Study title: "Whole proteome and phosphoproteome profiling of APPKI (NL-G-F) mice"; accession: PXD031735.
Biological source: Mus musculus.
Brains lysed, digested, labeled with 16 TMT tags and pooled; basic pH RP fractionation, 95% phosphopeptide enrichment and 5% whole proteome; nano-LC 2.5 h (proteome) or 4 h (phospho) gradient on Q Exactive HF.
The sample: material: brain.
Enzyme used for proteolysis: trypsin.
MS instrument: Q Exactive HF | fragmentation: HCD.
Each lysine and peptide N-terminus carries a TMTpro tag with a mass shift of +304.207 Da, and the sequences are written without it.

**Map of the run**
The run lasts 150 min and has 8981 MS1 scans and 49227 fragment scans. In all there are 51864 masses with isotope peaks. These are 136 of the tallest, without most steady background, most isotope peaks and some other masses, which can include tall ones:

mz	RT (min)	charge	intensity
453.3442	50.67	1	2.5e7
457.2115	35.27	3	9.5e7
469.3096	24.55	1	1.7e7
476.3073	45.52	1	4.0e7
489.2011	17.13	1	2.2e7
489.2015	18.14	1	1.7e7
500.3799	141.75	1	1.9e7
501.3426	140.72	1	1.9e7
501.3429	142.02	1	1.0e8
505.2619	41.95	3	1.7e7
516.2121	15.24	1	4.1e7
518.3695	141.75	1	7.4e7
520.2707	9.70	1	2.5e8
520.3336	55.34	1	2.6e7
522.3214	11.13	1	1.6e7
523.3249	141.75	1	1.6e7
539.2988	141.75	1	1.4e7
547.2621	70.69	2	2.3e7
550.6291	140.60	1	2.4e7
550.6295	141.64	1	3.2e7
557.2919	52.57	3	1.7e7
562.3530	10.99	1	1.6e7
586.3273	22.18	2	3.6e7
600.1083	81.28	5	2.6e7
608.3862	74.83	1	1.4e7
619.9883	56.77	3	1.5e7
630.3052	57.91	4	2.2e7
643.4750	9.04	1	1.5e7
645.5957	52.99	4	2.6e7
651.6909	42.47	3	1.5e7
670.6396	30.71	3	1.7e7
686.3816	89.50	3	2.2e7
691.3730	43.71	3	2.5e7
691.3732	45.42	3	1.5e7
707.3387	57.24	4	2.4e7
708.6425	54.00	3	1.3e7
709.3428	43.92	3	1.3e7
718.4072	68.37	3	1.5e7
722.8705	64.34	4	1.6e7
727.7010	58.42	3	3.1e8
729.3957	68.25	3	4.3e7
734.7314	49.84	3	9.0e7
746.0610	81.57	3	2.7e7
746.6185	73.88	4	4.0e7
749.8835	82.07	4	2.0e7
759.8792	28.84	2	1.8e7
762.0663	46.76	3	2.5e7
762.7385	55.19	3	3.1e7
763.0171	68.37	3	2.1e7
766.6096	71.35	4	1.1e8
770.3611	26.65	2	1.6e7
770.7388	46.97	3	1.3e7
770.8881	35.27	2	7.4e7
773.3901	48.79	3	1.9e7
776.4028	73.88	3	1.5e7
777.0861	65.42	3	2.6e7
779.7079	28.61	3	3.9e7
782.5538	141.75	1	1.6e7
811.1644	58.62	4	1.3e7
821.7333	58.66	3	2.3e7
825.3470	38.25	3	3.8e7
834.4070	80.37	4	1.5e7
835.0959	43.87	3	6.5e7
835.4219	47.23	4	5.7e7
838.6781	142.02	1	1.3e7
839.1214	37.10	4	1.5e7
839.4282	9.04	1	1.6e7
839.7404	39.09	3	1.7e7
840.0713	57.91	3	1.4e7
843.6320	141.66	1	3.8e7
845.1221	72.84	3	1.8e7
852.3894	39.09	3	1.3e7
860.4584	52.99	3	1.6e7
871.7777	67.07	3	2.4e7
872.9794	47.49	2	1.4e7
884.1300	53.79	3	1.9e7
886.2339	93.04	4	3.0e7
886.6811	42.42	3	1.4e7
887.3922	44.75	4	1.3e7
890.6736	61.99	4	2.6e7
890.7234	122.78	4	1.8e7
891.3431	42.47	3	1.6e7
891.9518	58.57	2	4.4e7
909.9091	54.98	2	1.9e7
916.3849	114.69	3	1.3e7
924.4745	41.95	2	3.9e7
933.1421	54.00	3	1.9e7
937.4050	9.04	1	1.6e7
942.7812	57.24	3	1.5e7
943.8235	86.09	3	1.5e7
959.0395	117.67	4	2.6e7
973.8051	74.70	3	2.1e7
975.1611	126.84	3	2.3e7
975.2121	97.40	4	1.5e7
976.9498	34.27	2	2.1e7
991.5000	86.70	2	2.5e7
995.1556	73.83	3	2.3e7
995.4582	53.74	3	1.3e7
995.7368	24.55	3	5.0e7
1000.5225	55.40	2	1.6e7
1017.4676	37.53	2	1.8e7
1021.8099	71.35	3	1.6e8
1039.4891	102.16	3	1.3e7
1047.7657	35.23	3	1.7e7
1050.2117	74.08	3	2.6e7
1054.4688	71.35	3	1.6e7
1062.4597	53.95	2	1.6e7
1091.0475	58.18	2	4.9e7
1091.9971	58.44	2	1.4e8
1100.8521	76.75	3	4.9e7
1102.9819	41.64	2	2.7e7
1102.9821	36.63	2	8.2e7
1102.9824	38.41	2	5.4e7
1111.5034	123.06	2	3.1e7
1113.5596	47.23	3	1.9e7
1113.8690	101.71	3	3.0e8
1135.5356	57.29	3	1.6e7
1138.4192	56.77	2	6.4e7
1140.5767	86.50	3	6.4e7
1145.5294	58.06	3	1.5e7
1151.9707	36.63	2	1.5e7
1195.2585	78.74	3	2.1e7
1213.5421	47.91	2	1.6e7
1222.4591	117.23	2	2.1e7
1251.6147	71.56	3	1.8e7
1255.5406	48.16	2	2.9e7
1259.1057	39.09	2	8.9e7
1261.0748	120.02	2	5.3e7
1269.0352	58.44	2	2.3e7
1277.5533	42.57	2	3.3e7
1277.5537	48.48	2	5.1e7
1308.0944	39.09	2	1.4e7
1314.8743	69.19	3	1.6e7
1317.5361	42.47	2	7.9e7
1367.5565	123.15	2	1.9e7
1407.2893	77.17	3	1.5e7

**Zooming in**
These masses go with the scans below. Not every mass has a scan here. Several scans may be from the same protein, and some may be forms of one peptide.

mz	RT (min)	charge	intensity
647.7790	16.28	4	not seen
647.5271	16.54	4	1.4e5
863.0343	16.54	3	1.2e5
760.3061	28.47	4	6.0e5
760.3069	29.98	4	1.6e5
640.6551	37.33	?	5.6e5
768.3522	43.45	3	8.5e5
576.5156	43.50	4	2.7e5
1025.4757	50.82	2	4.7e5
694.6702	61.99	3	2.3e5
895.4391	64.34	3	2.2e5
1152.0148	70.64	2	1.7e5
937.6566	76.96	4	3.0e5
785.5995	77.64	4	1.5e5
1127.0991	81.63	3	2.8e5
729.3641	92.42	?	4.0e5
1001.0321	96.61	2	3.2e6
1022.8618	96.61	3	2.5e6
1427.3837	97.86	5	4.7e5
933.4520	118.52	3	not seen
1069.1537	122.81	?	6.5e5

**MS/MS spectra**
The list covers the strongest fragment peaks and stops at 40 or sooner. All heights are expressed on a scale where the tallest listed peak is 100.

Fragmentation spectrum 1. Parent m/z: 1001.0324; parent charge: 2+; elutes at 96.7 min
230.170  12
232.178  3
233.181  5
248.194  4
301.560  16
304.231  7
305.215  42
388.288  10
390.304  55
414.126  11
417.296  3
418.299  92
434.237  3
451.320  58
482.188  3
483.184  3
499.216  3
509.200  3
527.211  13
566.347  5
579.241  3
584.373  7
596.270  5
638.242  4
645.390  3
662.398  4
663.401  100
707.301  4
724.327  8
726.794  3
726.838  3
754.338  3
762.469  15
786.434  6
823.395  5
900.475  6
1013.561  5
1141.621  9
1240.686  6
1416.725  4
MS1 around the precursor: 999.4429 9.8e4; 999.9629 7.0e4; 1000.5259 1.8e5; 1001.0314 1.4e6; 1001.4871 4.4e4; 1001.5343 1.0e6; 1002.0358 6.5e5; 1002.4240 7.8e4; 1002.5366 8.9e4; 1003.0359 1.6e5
Assignment: LPS[Phospho]SDNLQVPDK (likely); or LPSS[Phospho]DNLQVPDK (unlikely)
Protein: Muscarinic acetylcholine receptor M3 (Chrm3, Q9ERZ3)
Fragment ions for the first candidate:
y3 663.401
b1 418.299
y1 451.320
a1 390.304
cleaved tag 305.215
y4 762.469
b8-H3PO4 1141.621
b3-H3PO4 584.373
b5-H3PO4 786.434
b9-H3PO4 1240.686
b6-H3PO4 900.475
y2 566.347
b7-H3PO4 1013.561
y3-H2O 645.390

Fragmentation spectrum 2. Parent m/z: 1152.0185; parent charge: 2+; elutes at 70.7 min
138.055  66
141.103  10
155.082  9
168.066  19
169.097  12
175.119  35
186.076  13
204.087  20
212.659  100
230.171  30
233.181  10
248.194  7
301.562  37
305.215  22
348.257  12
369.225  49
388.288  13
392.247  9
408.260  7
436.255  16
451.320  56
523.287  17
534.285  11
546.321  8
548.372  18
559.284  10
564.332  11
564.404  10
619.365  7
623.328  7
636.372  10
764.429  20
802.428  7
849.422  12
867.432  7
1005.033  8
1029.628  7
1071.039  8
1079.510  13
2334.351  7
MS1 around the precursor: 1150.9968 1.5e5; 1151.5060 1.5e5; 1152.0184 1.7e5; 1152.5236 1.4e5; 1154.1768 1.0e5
Assignment: MSLQVM[Oxidation]DTEPEGQS[Phospho]PPR isolated at M+1 (likely)
Protein: Phospholipid phosphatase-related protein type 4 (Plppr4, Q7TME0), if the peptide is right
Fragment ions:
y3 369.225
y1 175.119
cleaved tag 305.215
b4 764.429
b2 523.287
b1 436.255
y10-H3PO4 1079.510
y8-H3PO4 849.422
b3 636.372
y6-H3PO4 623.328
a1 408.260

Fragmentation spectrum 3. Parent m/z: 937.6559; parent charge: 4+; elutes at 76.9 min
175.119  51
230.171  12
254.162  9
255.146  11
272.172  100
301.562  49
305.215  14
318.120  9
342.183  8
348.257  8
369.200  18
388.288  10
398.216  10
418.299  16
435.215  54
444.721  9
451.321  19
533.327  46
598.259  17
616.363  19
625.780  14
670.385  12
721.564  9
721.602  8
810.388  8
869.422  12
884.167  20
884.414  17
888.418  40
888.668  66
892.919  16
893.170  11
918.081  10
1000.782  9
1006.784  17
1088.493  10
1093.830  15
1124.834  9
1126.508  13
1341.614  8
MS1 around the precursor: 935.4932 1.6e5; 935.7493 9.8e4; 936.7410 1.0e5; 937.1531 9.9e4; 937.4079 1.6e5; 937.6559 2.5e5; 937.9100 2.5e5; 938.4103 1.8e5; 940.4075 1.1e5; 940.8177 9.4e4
Assignment: LDHELS[Phospho]LDRESEAGTGSSEHEDGEREGS[Phospho]PR isolated at M+2 (unlikely); or LDHELSLDRES[Phospho]EAGTGSSEHEDGEREGS[Phospho]PR isolated at M+2 (unlikely); or LDHELSLDRESEAGTGS[Phospho]SEHEDGEREGS[Phospho]PR isolated at M+2 (unlikely); or LDHELSLDRESEAGTGSS[Phospho]EHEDGEREGS[Phospho]PR isolated at M+2 (unlikely)
Protein: DmX-like protein 2 (Dmxl2, Q8BPN8), if the peptide is right
Fragment ions for the first candidate:
y2 272.172
y8-H3PO4++ 435.215
y1 175.119
b2 533.327
b1 418.299
cleaved tag 305.215
y11-H3PO4++ 625.780
b18-NH3++ 1126.508
b3 670.385
y8-H3PO4 869.422
y2-NH3 255.146
y4-H3PO4 398.216
y2-H2O 254.162
y6-H3PO4++ 342.183

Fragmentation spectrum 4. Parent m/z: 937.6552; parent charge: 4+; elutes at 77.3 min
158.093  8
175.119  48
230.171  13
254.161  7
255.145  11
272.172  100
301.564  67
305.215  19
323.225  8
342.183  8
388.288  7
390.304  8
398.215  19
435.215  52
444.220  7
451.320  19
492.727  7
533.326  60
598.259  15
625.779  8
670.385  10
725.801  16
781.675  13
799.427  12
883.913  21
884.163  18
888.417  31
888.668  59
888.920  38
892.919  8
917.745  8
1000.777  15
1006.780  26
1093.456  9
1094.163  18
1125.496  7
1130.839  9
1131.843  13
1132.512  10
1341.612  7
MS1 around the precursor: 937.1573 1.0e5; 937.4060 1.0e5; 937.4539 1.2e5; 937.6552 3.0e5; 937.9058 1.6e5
Assignment: LDHELS[Phospho]LDRESEAGTGSSEHEDGEREGS[Phospho]PR isolated at M+2 (unlikely); or LDHELSLDRES[Phospho]EAGTGSSEHEDGEREGS[Phospho]PR isolated at M+2 (unlikely); or LDHELSLDRESEAGTGS[Phospho]SEHEDGEREGS[Phospho]PR isolated at M+2 (unlikely); or LDHELSLDRESEAGTGSS[Phospho]EHEDGEREGS[Phospho]PR isolated at M+2 (unlikely)
Protein: DmX-like protein 2 (Dmxl2, Q8BPN8), if the peptide is right
Fragment ions for the first candidate:
y2 272.172
b2 533.326
y8-H3PO4++ 435.215
y1 175.119
y4-H3PO4 398.215
cleaved tag 305.215
b4 799.427
y2-NH3 255.145
b3 670.385
y1-NH3 158.093
y6-H3PO4++ 342.183
y11-H3PO4++ 625.779
a1 390.304
y2-H2O 254.161
y9-H3PO4++ 492.727

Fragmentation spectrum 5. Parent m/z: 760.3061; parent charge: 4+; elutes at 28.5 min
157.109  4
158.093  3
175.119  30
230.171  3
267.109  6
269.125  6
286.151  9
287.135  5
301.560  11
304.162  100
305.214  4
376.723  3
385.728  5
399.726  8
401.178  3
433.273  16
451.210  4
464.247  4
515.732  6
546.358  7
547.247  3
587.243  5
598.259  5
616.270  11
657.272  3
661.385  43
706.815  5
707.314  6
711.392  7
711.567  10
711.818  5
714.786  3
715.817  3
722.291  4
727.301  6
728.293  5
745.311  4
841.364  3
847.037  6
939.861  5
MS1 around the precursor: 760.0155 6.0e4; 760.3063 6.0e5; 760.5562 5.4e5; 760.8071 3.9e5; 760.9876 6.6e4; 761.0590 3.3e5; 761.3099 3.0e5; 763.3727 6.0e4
Assignment: QLDHES[Phospho]DDADREDEERS[Phospho]QDER (confident)
Protein: DmX-like protein 2 (Dmxl2, Q8BPN8)
Fragment ions:
y2 304.162
b3 661.385
y1 175.119
b1 433.273
y5-H3PO4 616.270
y2-H2O 286.151
b4++ 399.726
b2 546.358
internal-HE 267.109
y8-H3PO4++ 515.732
b10-H3PO4++ isotope 707.314
y2-NH3 287.135
b10-H3PO4++ 706.815
y7-H3PO4++ 451.210
y1-H2O 157.109
cleaved tag 305.214
b5++ 464.247
y3-H2O 401.178
y4 547.247
y11-H3PO4++ 715.817
y1-NH3 158.093

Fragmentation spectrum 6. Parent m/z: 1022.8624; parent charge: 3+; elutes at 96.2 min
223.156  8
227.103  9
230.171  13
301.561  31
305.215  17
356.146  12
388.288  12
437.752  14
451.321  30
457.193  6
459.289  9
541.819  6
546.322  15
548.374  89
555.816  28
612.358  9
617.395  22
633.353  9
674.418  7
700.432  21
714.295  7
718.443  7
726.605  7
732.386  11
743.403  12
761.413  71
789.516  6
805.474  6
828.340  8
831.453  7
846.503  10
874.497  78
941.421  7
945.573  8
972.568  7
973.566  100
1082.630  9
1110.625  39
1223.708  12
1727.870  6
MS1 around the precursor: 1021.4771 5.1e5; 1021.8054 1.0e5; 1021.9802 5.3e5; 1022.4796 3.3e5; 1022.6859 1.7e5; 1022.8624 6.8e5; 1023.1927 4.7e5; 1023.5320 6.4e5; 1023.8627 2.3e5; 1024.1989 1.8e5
Assignment: PGSSQLVHIPEETQENISTS[Phospho]PK (probable)
Protein: Phospholipid phosphatase-related protein type 4 (Plppr4, Q7TME0)
Fragment ions:
b7 973.566
y2 548.374
b6 874.497
b5 761.413
b8 1110.625
y1 451.321
b8++ 555.816
y3-H3PO4 617.395
cleaved tag 305.215
b3 546.322
internal-PEE 356.146
b5-H2O 743.403
b9 1223.708
a6 846.503
b9++ 612.358
a8 1082.630
internal-PE 227.103
b2 459.289
b4 633.353
a7 945.573
internal-PEETQE 714.295
b13-H2O++ 831.453
y4-H3PO4 718.443
y5-H3PO4 805.474
internal-PEET 457.193

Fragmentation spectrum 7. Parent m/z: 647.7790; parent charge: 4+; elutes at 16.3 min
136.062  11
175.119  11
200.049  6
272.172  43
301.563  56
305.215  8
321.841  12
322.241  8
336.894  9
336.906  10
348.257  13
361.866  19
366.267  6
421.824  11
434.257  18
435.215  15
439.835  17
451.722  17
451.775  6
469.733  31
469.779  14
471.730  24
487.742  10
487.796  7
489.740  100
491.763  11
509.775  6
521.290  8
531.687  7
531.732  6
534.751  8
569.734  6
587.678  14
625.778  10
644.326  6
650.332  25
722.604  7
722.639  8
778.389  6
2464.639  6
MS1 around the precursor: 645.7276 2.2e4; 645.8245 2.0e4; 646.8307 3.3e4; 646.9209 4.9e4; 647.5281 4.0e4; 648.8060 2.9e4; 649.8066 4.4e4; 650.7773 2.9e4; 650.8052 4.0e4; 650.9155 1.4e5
Assignment: ESEAGTGSSEHEDGEREGS[Phospho]PR isolated at M+1 (probable)
Protein: DmX-like protein 2 (Dmxl2, Q8BPN8)
Fragment ions:
y2 272.172
b3 650.332
b1 434.257
y8-H3PO4++ 435.215
y1 175.119
y11-H3PO4++ 625.778
b2 521.290
cleaved tag 305.215
b5 778.389

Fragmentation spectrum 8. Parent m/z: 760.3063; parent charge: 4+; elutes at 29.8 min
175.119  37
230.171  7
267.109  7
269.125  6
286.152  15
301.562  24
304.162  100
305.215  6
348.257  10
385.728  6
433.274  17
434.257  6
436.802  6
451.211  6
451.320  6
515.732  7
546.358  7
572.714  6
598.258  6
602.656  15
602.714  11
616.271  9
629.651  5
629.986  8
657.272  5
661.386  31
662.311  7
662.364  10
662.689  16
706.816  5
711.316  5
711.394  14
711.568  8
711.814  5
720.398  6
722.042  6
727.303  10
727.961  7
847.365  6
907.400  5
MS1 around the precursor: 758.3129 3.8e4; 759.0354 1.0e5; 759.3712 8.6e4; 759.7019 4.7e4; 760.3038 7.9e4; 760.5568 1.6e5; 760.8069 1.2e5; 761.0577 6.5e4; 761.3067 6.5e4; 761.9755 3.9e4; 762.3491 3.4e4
The same precursor as scan 5. The peaks in common include scan 5's b1, b2, b3, y1 and y2.
Assignment: QLDHES[Phospho]DDADREDEERS[Phospho]QDER (probable)
Protein: DmX-like protein 2 (Dmxl2, Q8BPN8)
Fragment ions:
y2 304.162
y1 175.119
b3 661.386
b1 433.274
y2-H2O 286.152
y5-H3PO4 616.271
b2 546.358
internal-HE 267.109
y8-H3PO4++ 515.732
cleaved tag 305.215
y7-H3PO4++ 451.211
b10-H3PO4++ 706.816

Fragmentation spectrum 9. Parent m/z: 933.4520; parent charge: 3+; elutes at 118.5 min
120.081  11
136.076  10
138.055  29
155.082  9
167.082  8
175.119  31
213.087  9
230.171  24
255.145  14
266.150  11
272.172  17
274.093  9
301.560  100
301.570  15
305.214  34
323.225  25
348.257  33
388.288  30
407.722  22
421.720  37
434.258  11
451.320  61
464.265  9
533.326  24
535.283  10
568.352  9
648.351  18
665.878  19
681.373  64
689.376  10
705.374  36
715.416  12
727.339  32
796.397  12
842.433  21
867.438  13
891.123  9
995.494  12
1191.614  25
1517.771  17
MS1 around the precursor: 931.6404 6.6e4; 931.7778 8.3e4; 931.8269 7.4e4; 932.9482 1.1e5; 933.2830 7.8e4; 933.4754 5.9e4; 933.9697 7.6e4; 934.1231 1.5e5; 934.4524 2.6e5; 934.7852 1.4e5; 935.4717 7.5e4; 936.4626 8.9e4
Assignment: LDDGHLNNSLGS[Phospho]PVQADVYFPR (probable); or LDDGHLNNS[Phospho]LGSPVQADVYFPR (unlikely)
Protein: Galectin-related protein (Lgalsl, Q8VED9)
Fragment ions for the first candidate:
y5 681.373
b5++ 421.720
b4 705.374
cleaved tag 305.214
y1 175.119
y10 1191.614
b2 533.326
b5 842.433
b3 648.351
y2 272.172
y14-H3PO4 1517.771
y2-NH3 255.145
y7 867.438
y8 995.494
y6 796.397
F immonium 120.081
b7++ 535.283
Y immonium 136.076

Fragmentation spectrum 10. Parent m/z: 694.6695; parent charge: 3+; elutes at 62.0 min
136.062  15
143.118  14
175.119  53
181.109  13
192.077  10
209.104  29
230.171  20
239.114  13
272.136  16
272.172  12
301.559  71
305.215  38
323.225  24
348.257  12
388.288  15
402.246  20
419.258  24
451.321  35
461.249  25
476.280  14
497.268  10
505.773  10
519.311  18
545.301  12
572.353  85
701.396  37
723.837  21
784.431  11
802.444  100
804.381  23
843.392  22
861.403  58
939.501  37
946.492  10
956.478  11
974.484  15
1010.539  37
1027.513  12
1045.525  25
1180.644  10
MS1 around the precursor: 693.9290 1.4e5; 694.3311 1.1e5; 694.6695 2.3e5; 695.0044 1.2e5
Assignment: NGS[Phospho]SGDGIAHTEGILNR (likely); or NGSS[Phospho]GDGIAHTEGILNR (unlikely)
Protein: Phospholipid phosphatase-related protein type 4 (Plppr4, Q7TME0)
Fragment ions for the first candidate:
y7 802.444
y5 572.353
b7-H3PO4 861.403
y1 175.119
cleaved tag 305.215
y6 701.396
y8 939.501
y9 1010.539
internal-AH 209.104
b9-H3PO4 1045.525
y8-H2O++ 461.249
b1 419.258
b6-H3PO4 804.381
y3 402.246
y2-NH3 272.136
b8-H3PO4 974.484
b2 476.280
internal-AH-CO 181.109
internal-HT 239.114
b3-H3PO4 545.301
y7-H2O 784.431
y11 1180.644
y9++ 505.773

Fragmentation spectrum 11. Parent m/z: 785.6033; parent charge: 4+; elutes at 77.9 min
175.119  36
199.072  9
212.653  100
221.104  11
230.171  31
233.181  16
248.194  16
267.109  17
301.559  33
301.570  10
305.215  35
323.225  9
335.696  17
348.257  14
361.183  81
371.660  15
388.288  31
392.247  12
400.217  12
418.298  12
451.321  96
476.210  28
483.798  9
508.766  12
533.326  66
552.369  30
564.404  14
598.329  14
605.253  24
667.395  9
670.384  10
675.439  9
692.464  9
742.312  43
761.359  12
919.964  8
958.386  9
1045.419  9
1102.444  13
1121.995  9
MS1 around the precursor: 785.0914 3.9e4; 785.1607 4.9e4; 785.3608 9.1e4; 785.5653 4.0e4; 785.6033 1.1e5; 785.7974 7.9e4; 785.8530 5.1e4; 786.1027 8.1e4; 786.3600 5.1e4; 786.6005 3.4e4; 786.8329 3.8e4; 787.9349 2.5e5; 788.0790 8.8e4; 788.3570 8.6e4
Assignment: LDHELS[Phospho]LDRESEAGTGSSEHEDGER (possible); or LDHELSLDRES[Phospho]EAGTGSSEHEDGER (possible); or LDHELSLDRESEAGT[Phospho]GSSEHEDGER (unlikely)
Protein: DmX-like protein 2 (Dmxl2, Q8BPN8)
Fragment ions for the first candidate:
y3 361.183
b2 533.326
y6 742.312
y1 175.119
cleaved tag 305.215
y4 476.210
y5 605.253
b3++ 335.696
internal-HE 267.109
y6++ 371.660
y10 1102.444
b1 418.298
b4++ 400.217
b3 670.384
y21-H3PO4++ 1121.995
y8 958.386
y9 1045.419
b14-H3PO4++ 919.964

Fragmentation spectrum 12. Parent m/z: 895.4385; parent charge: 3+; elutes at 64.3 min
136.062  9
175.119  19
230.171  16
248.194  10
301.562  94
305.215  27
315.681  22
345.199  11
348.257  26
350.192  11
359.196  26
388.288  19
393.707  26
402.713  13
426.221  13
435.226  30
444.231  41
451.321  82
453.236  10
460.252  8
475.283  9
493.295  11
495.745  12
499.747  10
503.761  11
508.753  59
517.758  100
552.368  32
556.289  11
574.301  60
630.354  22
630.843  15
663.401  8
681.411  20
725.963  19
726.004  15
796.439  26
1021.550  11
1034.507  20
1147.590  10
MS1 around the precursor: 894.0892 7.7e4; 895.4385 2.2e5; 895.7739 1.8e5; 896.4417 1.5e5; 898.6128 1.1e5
Assignment: STHSSTELLASM[Oxidation]GS[Phospho]VDETK (likely); or STHSSTELLAS[Phospho]M[Oxidation]GSVDETK (unlikely)
Protein: BTB/POZ domain-containing protein 8 (Btbd8, D3YUB6)
Fragment ions for the first candidate:
b7++ 517.758
y1 451.321
b8++ 574.301
b7-H2O++ 508.753
b6-H2O++ 444.231
y2 552.368
cleaved tag 305.215
b4++ 359.196
y4 796.439
b5-H2O++ 393.707
b3++ 315.681
b3 630.354
y3 681.411
b7 1034.507
b9++ 630.843
b5++ 402.713
y7-H3PO4 1021.550
b4-H2O++ 350.192
b2 493.295
b8 1147.590
b6++ 453.236
b2-H2O 475.283
y3-H2O 663.401

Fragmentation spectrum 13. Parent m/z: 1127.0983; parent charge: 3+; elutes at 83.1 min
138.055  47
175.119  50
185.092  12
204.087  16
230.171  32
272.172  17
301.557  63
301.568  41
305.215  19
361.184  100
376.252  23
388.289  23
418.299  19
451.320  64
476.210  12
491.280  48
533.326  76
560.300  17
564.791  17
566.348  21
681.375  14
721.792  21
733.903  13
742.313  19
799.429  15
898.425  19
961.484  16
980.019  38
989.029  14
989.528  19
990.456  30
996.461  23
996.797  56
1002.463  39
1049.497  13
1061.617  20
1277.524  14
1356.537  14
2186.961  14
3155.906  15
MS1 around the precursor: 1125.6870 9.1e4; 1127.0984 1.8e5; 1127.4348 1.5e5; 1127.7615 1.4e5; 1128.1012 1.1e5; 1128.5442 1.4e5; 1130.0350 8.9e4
Assignment: LDHELS[Phospho]LDRES[Phospho]EAGTGS[Phospho]S[Phospho]EHEDGER (unlikely); or LDHELS[Phospho]LDRESEAGT[Phospho]GS[Phospho]S[Phospho]EHEDGER (unlikely); or LDHELS[Phospho]LDRES[Phospho]EAGT[Phospho]GSS[Phospho]EHEDGER (unlikely); or LDHELS[Phospho]LDRES[Phospho]EAGT[Phospho]GS[Phospho]SEHEDGER (unlikely)
Protein: DmX-like protein 2 (Dmxl2, Q8BPN8), if the peptide is right
Fragment ions for the first candidate:
y3 361.184
b2 533.326
y1 175.119
y6 742.313
b1 418.299
cleaved tag 305.215
b4 799.429
y4 476.210

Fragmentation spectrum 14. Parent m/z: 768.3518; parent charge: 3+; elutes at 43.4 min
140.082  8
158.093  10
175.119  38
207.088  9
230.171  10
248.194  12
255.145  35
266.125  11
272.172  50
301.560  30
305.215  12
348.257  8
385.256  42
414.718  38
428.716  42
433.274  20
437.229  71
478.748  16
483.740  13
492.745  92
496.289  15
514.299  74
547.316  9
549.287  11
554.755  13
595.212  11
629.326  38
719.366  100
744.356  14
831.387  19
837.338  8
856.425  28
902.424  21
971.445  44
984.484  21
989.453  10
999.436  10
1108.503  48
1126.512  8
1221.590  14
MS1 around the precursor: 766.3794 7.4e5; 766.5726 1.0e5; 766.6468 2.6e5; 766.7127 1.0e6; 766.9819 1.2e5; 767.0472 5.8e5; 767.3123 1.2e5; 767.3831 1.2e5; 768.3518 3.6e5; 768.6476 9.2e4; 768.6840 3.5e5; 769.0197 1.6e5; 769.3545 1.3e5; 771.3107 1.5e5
Assignment: QGGGDHQIHS[Phospho]ASDDEIPR (confident)
Protein: BTB/POZ domain-containing protein 8 (Btbd8, D3YUB6)
Fragment ions:
b5 719.366
b7++ 492.745
y4 514.299
y2 272.172
y10-H3PO4 1108.503
y9-H3PO4 971.445
y3 385.256
b6++ 428.716
y1 175.119
y5 629.326
y2-NH3 255.145
b6 856.425
y8 902.424
b7 984.484
b1 433.274
y7 831.387
y4-H2O 496.289
y11-H3PO4 1221.590
y6 744.356
b7-H2O++ 483.740
y10-H3PO4++ 554.755
cleaved tag 305.215
internal-HQ 266.125
b8++ 549.287
y1-NH3 158.093
b3 547.316

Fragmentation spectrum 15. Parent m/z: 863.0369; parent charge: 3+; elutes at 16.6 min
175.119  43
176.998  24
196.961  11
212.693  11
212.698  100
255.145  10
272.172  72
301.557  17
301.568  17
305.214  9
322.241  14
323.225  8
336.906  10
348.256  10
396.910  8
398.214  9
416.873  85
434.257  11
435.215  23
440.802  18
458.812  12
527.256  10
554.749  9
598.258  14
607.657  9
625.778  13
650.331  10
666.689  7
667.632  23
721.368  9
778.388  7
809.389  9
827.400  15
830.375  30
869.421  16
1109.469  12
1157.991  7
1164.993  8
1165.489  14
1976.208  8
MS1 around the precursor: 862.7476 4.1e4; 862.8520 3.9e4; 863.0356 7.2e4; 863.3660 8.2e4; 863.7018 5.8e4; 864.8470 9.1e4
Assignment: ESEAGTGSSEHEDGEREGS[Phospho]PR (confident)
Protein: DmX-like protein 2 (Dmxl2, Q8BPN8)
Fragment ions:
y2 272.172
y1 175.119
p-H3PO4+++ 830.375
y8-H3PO4++ 435.215
y8-H3PO4 869.421
y11-H3PO4++ 625.778
b19-H3PO4++ 1109.469
b1 434.257
y2-NH3 255.145
b3 650.331
y5-H3PO4 527.256
y4-H3PO4 398.214
cleaved tag 305.214
b4 721.368
b20-H3PO4++ 1157.991
b5 778.388

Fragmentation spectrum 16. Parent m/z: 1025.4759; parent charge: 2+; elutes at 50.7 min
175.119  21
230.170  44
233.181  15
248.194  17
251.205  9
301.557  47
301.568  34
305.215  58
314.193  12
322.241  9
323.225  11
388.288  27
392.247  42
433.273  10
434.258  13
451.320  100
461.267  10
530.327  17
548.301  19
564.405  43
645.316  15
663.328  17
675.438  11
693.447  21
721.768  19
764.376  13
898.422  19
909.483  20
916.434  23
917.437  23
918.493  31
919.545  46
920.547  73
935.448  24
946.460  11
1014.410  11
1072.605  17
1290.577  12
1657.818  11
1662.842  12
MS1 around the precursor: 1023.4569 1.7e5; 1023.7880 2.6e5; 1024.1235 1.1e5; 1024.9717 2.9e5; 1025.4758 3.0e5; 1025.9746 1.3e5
Assignment: SSS[Phospho]DTST[Phospho]PEELK isolated at M+1 (possible); or SS[Phospho]SDTST[Phospho]PEELK isolated at M+1 (unlikely); or SSSDT[Phospho]ST[Phospho]PEELK isolated at M+1 (unlikely); or SSS[Phospho]DTS[Phospho]TPEELK isolated at M+1 (unlikely)
Protein: BTB/POZ domain-containing protein 8 (Btbd8, D3YUB6)
Fragment ions for the first candidate:
y1 451.320
y5 isotope 920.547
cleaved tag 305.215
y5 919.545
y2 564.405
b1 392.247
y3 693.447
b3-H3PO4 548.301
b4-H3PO4 663.328
b5-H3PO4 764.376
y3-H2O 675.438
b2-H2O 461.267

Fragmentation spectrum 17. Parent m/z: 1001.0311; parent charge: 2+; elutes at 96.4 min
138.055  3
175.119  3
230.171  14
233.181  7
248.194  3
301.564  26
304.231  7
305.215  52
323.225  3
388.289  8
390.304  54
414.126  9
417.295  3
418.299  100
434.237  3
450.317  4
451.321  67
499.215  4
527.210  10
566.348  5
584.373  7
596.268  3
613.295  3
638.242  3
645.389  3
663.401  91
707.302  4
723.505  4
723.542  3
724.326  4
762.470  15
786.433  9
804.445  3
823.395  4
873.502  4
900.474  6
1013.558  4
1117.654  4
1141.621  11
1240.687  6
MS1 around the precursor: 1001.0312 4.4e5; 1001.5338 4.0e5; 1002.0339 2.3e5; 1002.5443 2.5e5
Assignment: LPS[Phospho]SDNLQVPDK (likely); or LPSS[Phospho]DNLQVPDK (unlikely)
Protein: Muscarinic acetylcholine receptor M3 (Chrm3, Q9ERZ3)
Fragment ions for the first candidate:
b1 418.299
y3 663.401
y1 451.321
a1 390.304
cleaved tag 305.215
y4 762.470
b8-H3PO4 1141.621
b5-H3PO4 786.433
b3-H3PO4 584.373
b9-H3PO4 1240.687
b6-H3PO4 900.474
y2 566.348
b7-H3PO4 1013.558
y5-NH3 873.502
y7 1117.654
y3-H2O 645.389

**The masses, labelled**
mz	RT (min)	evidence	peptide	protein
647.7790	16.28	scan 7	ESEAGTGSSEHEDGEREGS[Phospho]PR isolated at M+1	Dmxl2
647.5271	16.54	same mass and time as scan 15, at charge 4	ESEAGTGSSEHEDGEREGS[Phospho]PR	Dmxl2
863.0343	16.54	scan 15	ESEAGTGSSEHEDGEREGS[Phospho]PR	Dmxl2
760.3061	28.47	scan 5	QLDHES[Phospho]DDADREDEERS[Phospho]QDER	Dmxl2
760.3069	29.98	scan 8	QLDHES[Phospho]DDADREDEERS[Phospho]QDER	Dmxl2
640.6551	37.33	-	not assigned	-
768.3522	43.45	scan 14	QGGGDHQIHS[Phospho]ASDDEIPR	Btbd8
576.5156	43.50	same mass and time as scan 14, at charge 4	QGGGDHQIHS[Phospho]ASDDEIPR	Btbd8
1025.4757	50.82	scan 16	SSS[Phospho]DTST[Phospho]PEELK isolated at M+1 (site uncertain)	Btbd8
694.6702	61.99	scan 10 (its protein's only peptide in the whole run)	NGS[Phospho]SGDGIAHTEGILNR (site uncertain)	Plppr4 (rests on one peptide)
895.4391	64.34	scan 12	STHSSTELLASM[Oxidation]GS[Phospho]VDETK (site uncertain)	Btbd8
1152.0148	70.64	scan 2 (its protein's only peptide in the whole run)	MSLQVM[Oxidation]DTEPEGQS[Phospho]PPR isolated at M+1 (uncertain)	Plppr4, if the peptide is right (rests on one peptide)
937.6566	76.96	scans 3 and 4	LDHELS[Phospho]LDRESEAGTGSSEHEDGEREGS[Phospho]PR isolated at M+2 (only a guess)	Dmxl2, if the peptide is right
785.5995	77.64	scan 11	LDHELS[Phospho]LDRESEAGTGSSEHEDGER (site uncertain)	Dmxl2
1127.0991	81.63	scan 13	LDHELS[Phospho]LDRES[Phospho]EAGTGS[Phospho]S[Phospho]EHEDGER (only a guess)	Dmxl2, if the peptide is right
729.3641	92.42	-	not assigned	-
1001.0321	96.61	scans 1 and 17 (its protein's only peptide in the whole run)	LPS[Phospho]SDNLQVPDK (site uncertain)	Chrm3 (rests on one peptide)
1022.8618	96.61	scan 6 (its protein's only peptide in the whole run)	PGSSQLVHIPEETQENISTS[Phospho]PK	Plppr4 (rests on one peptide)
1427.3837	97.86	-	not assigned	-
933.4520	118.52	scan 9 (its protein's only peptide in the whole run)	LDDGHLNNSLGS[Phospho]PVQADVYFPR (site uncertain)	Lgalsl (rests on one peptide)
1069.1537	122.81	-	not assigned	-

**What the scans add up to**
- Scans 5, 7, 8, 11 and 15: 3 peptides of DmX-like protein 2 (Dmxl2, Q8BPN8). These scans cover residues 418-438 and 446-475 of its 3032 residues. Scans 3, 4 and 13 may belong here too.
- Scans 6 and 10: 2 peptides of Phospholipid phosphatase-related protein type 4 (Plppr4, Q7TME0). These scans cover residues 363-379 and 530-551 of its 766 residues. Scan 2 may belong here too.
- Scans 12, 14 and 16: 3 peptides of BTB/POZ domain-containing protein 8 (Btbd8, D3YUB6). These scans cover residues 719-737, 1260-1271 and 1286-1303 of its 1751 residues.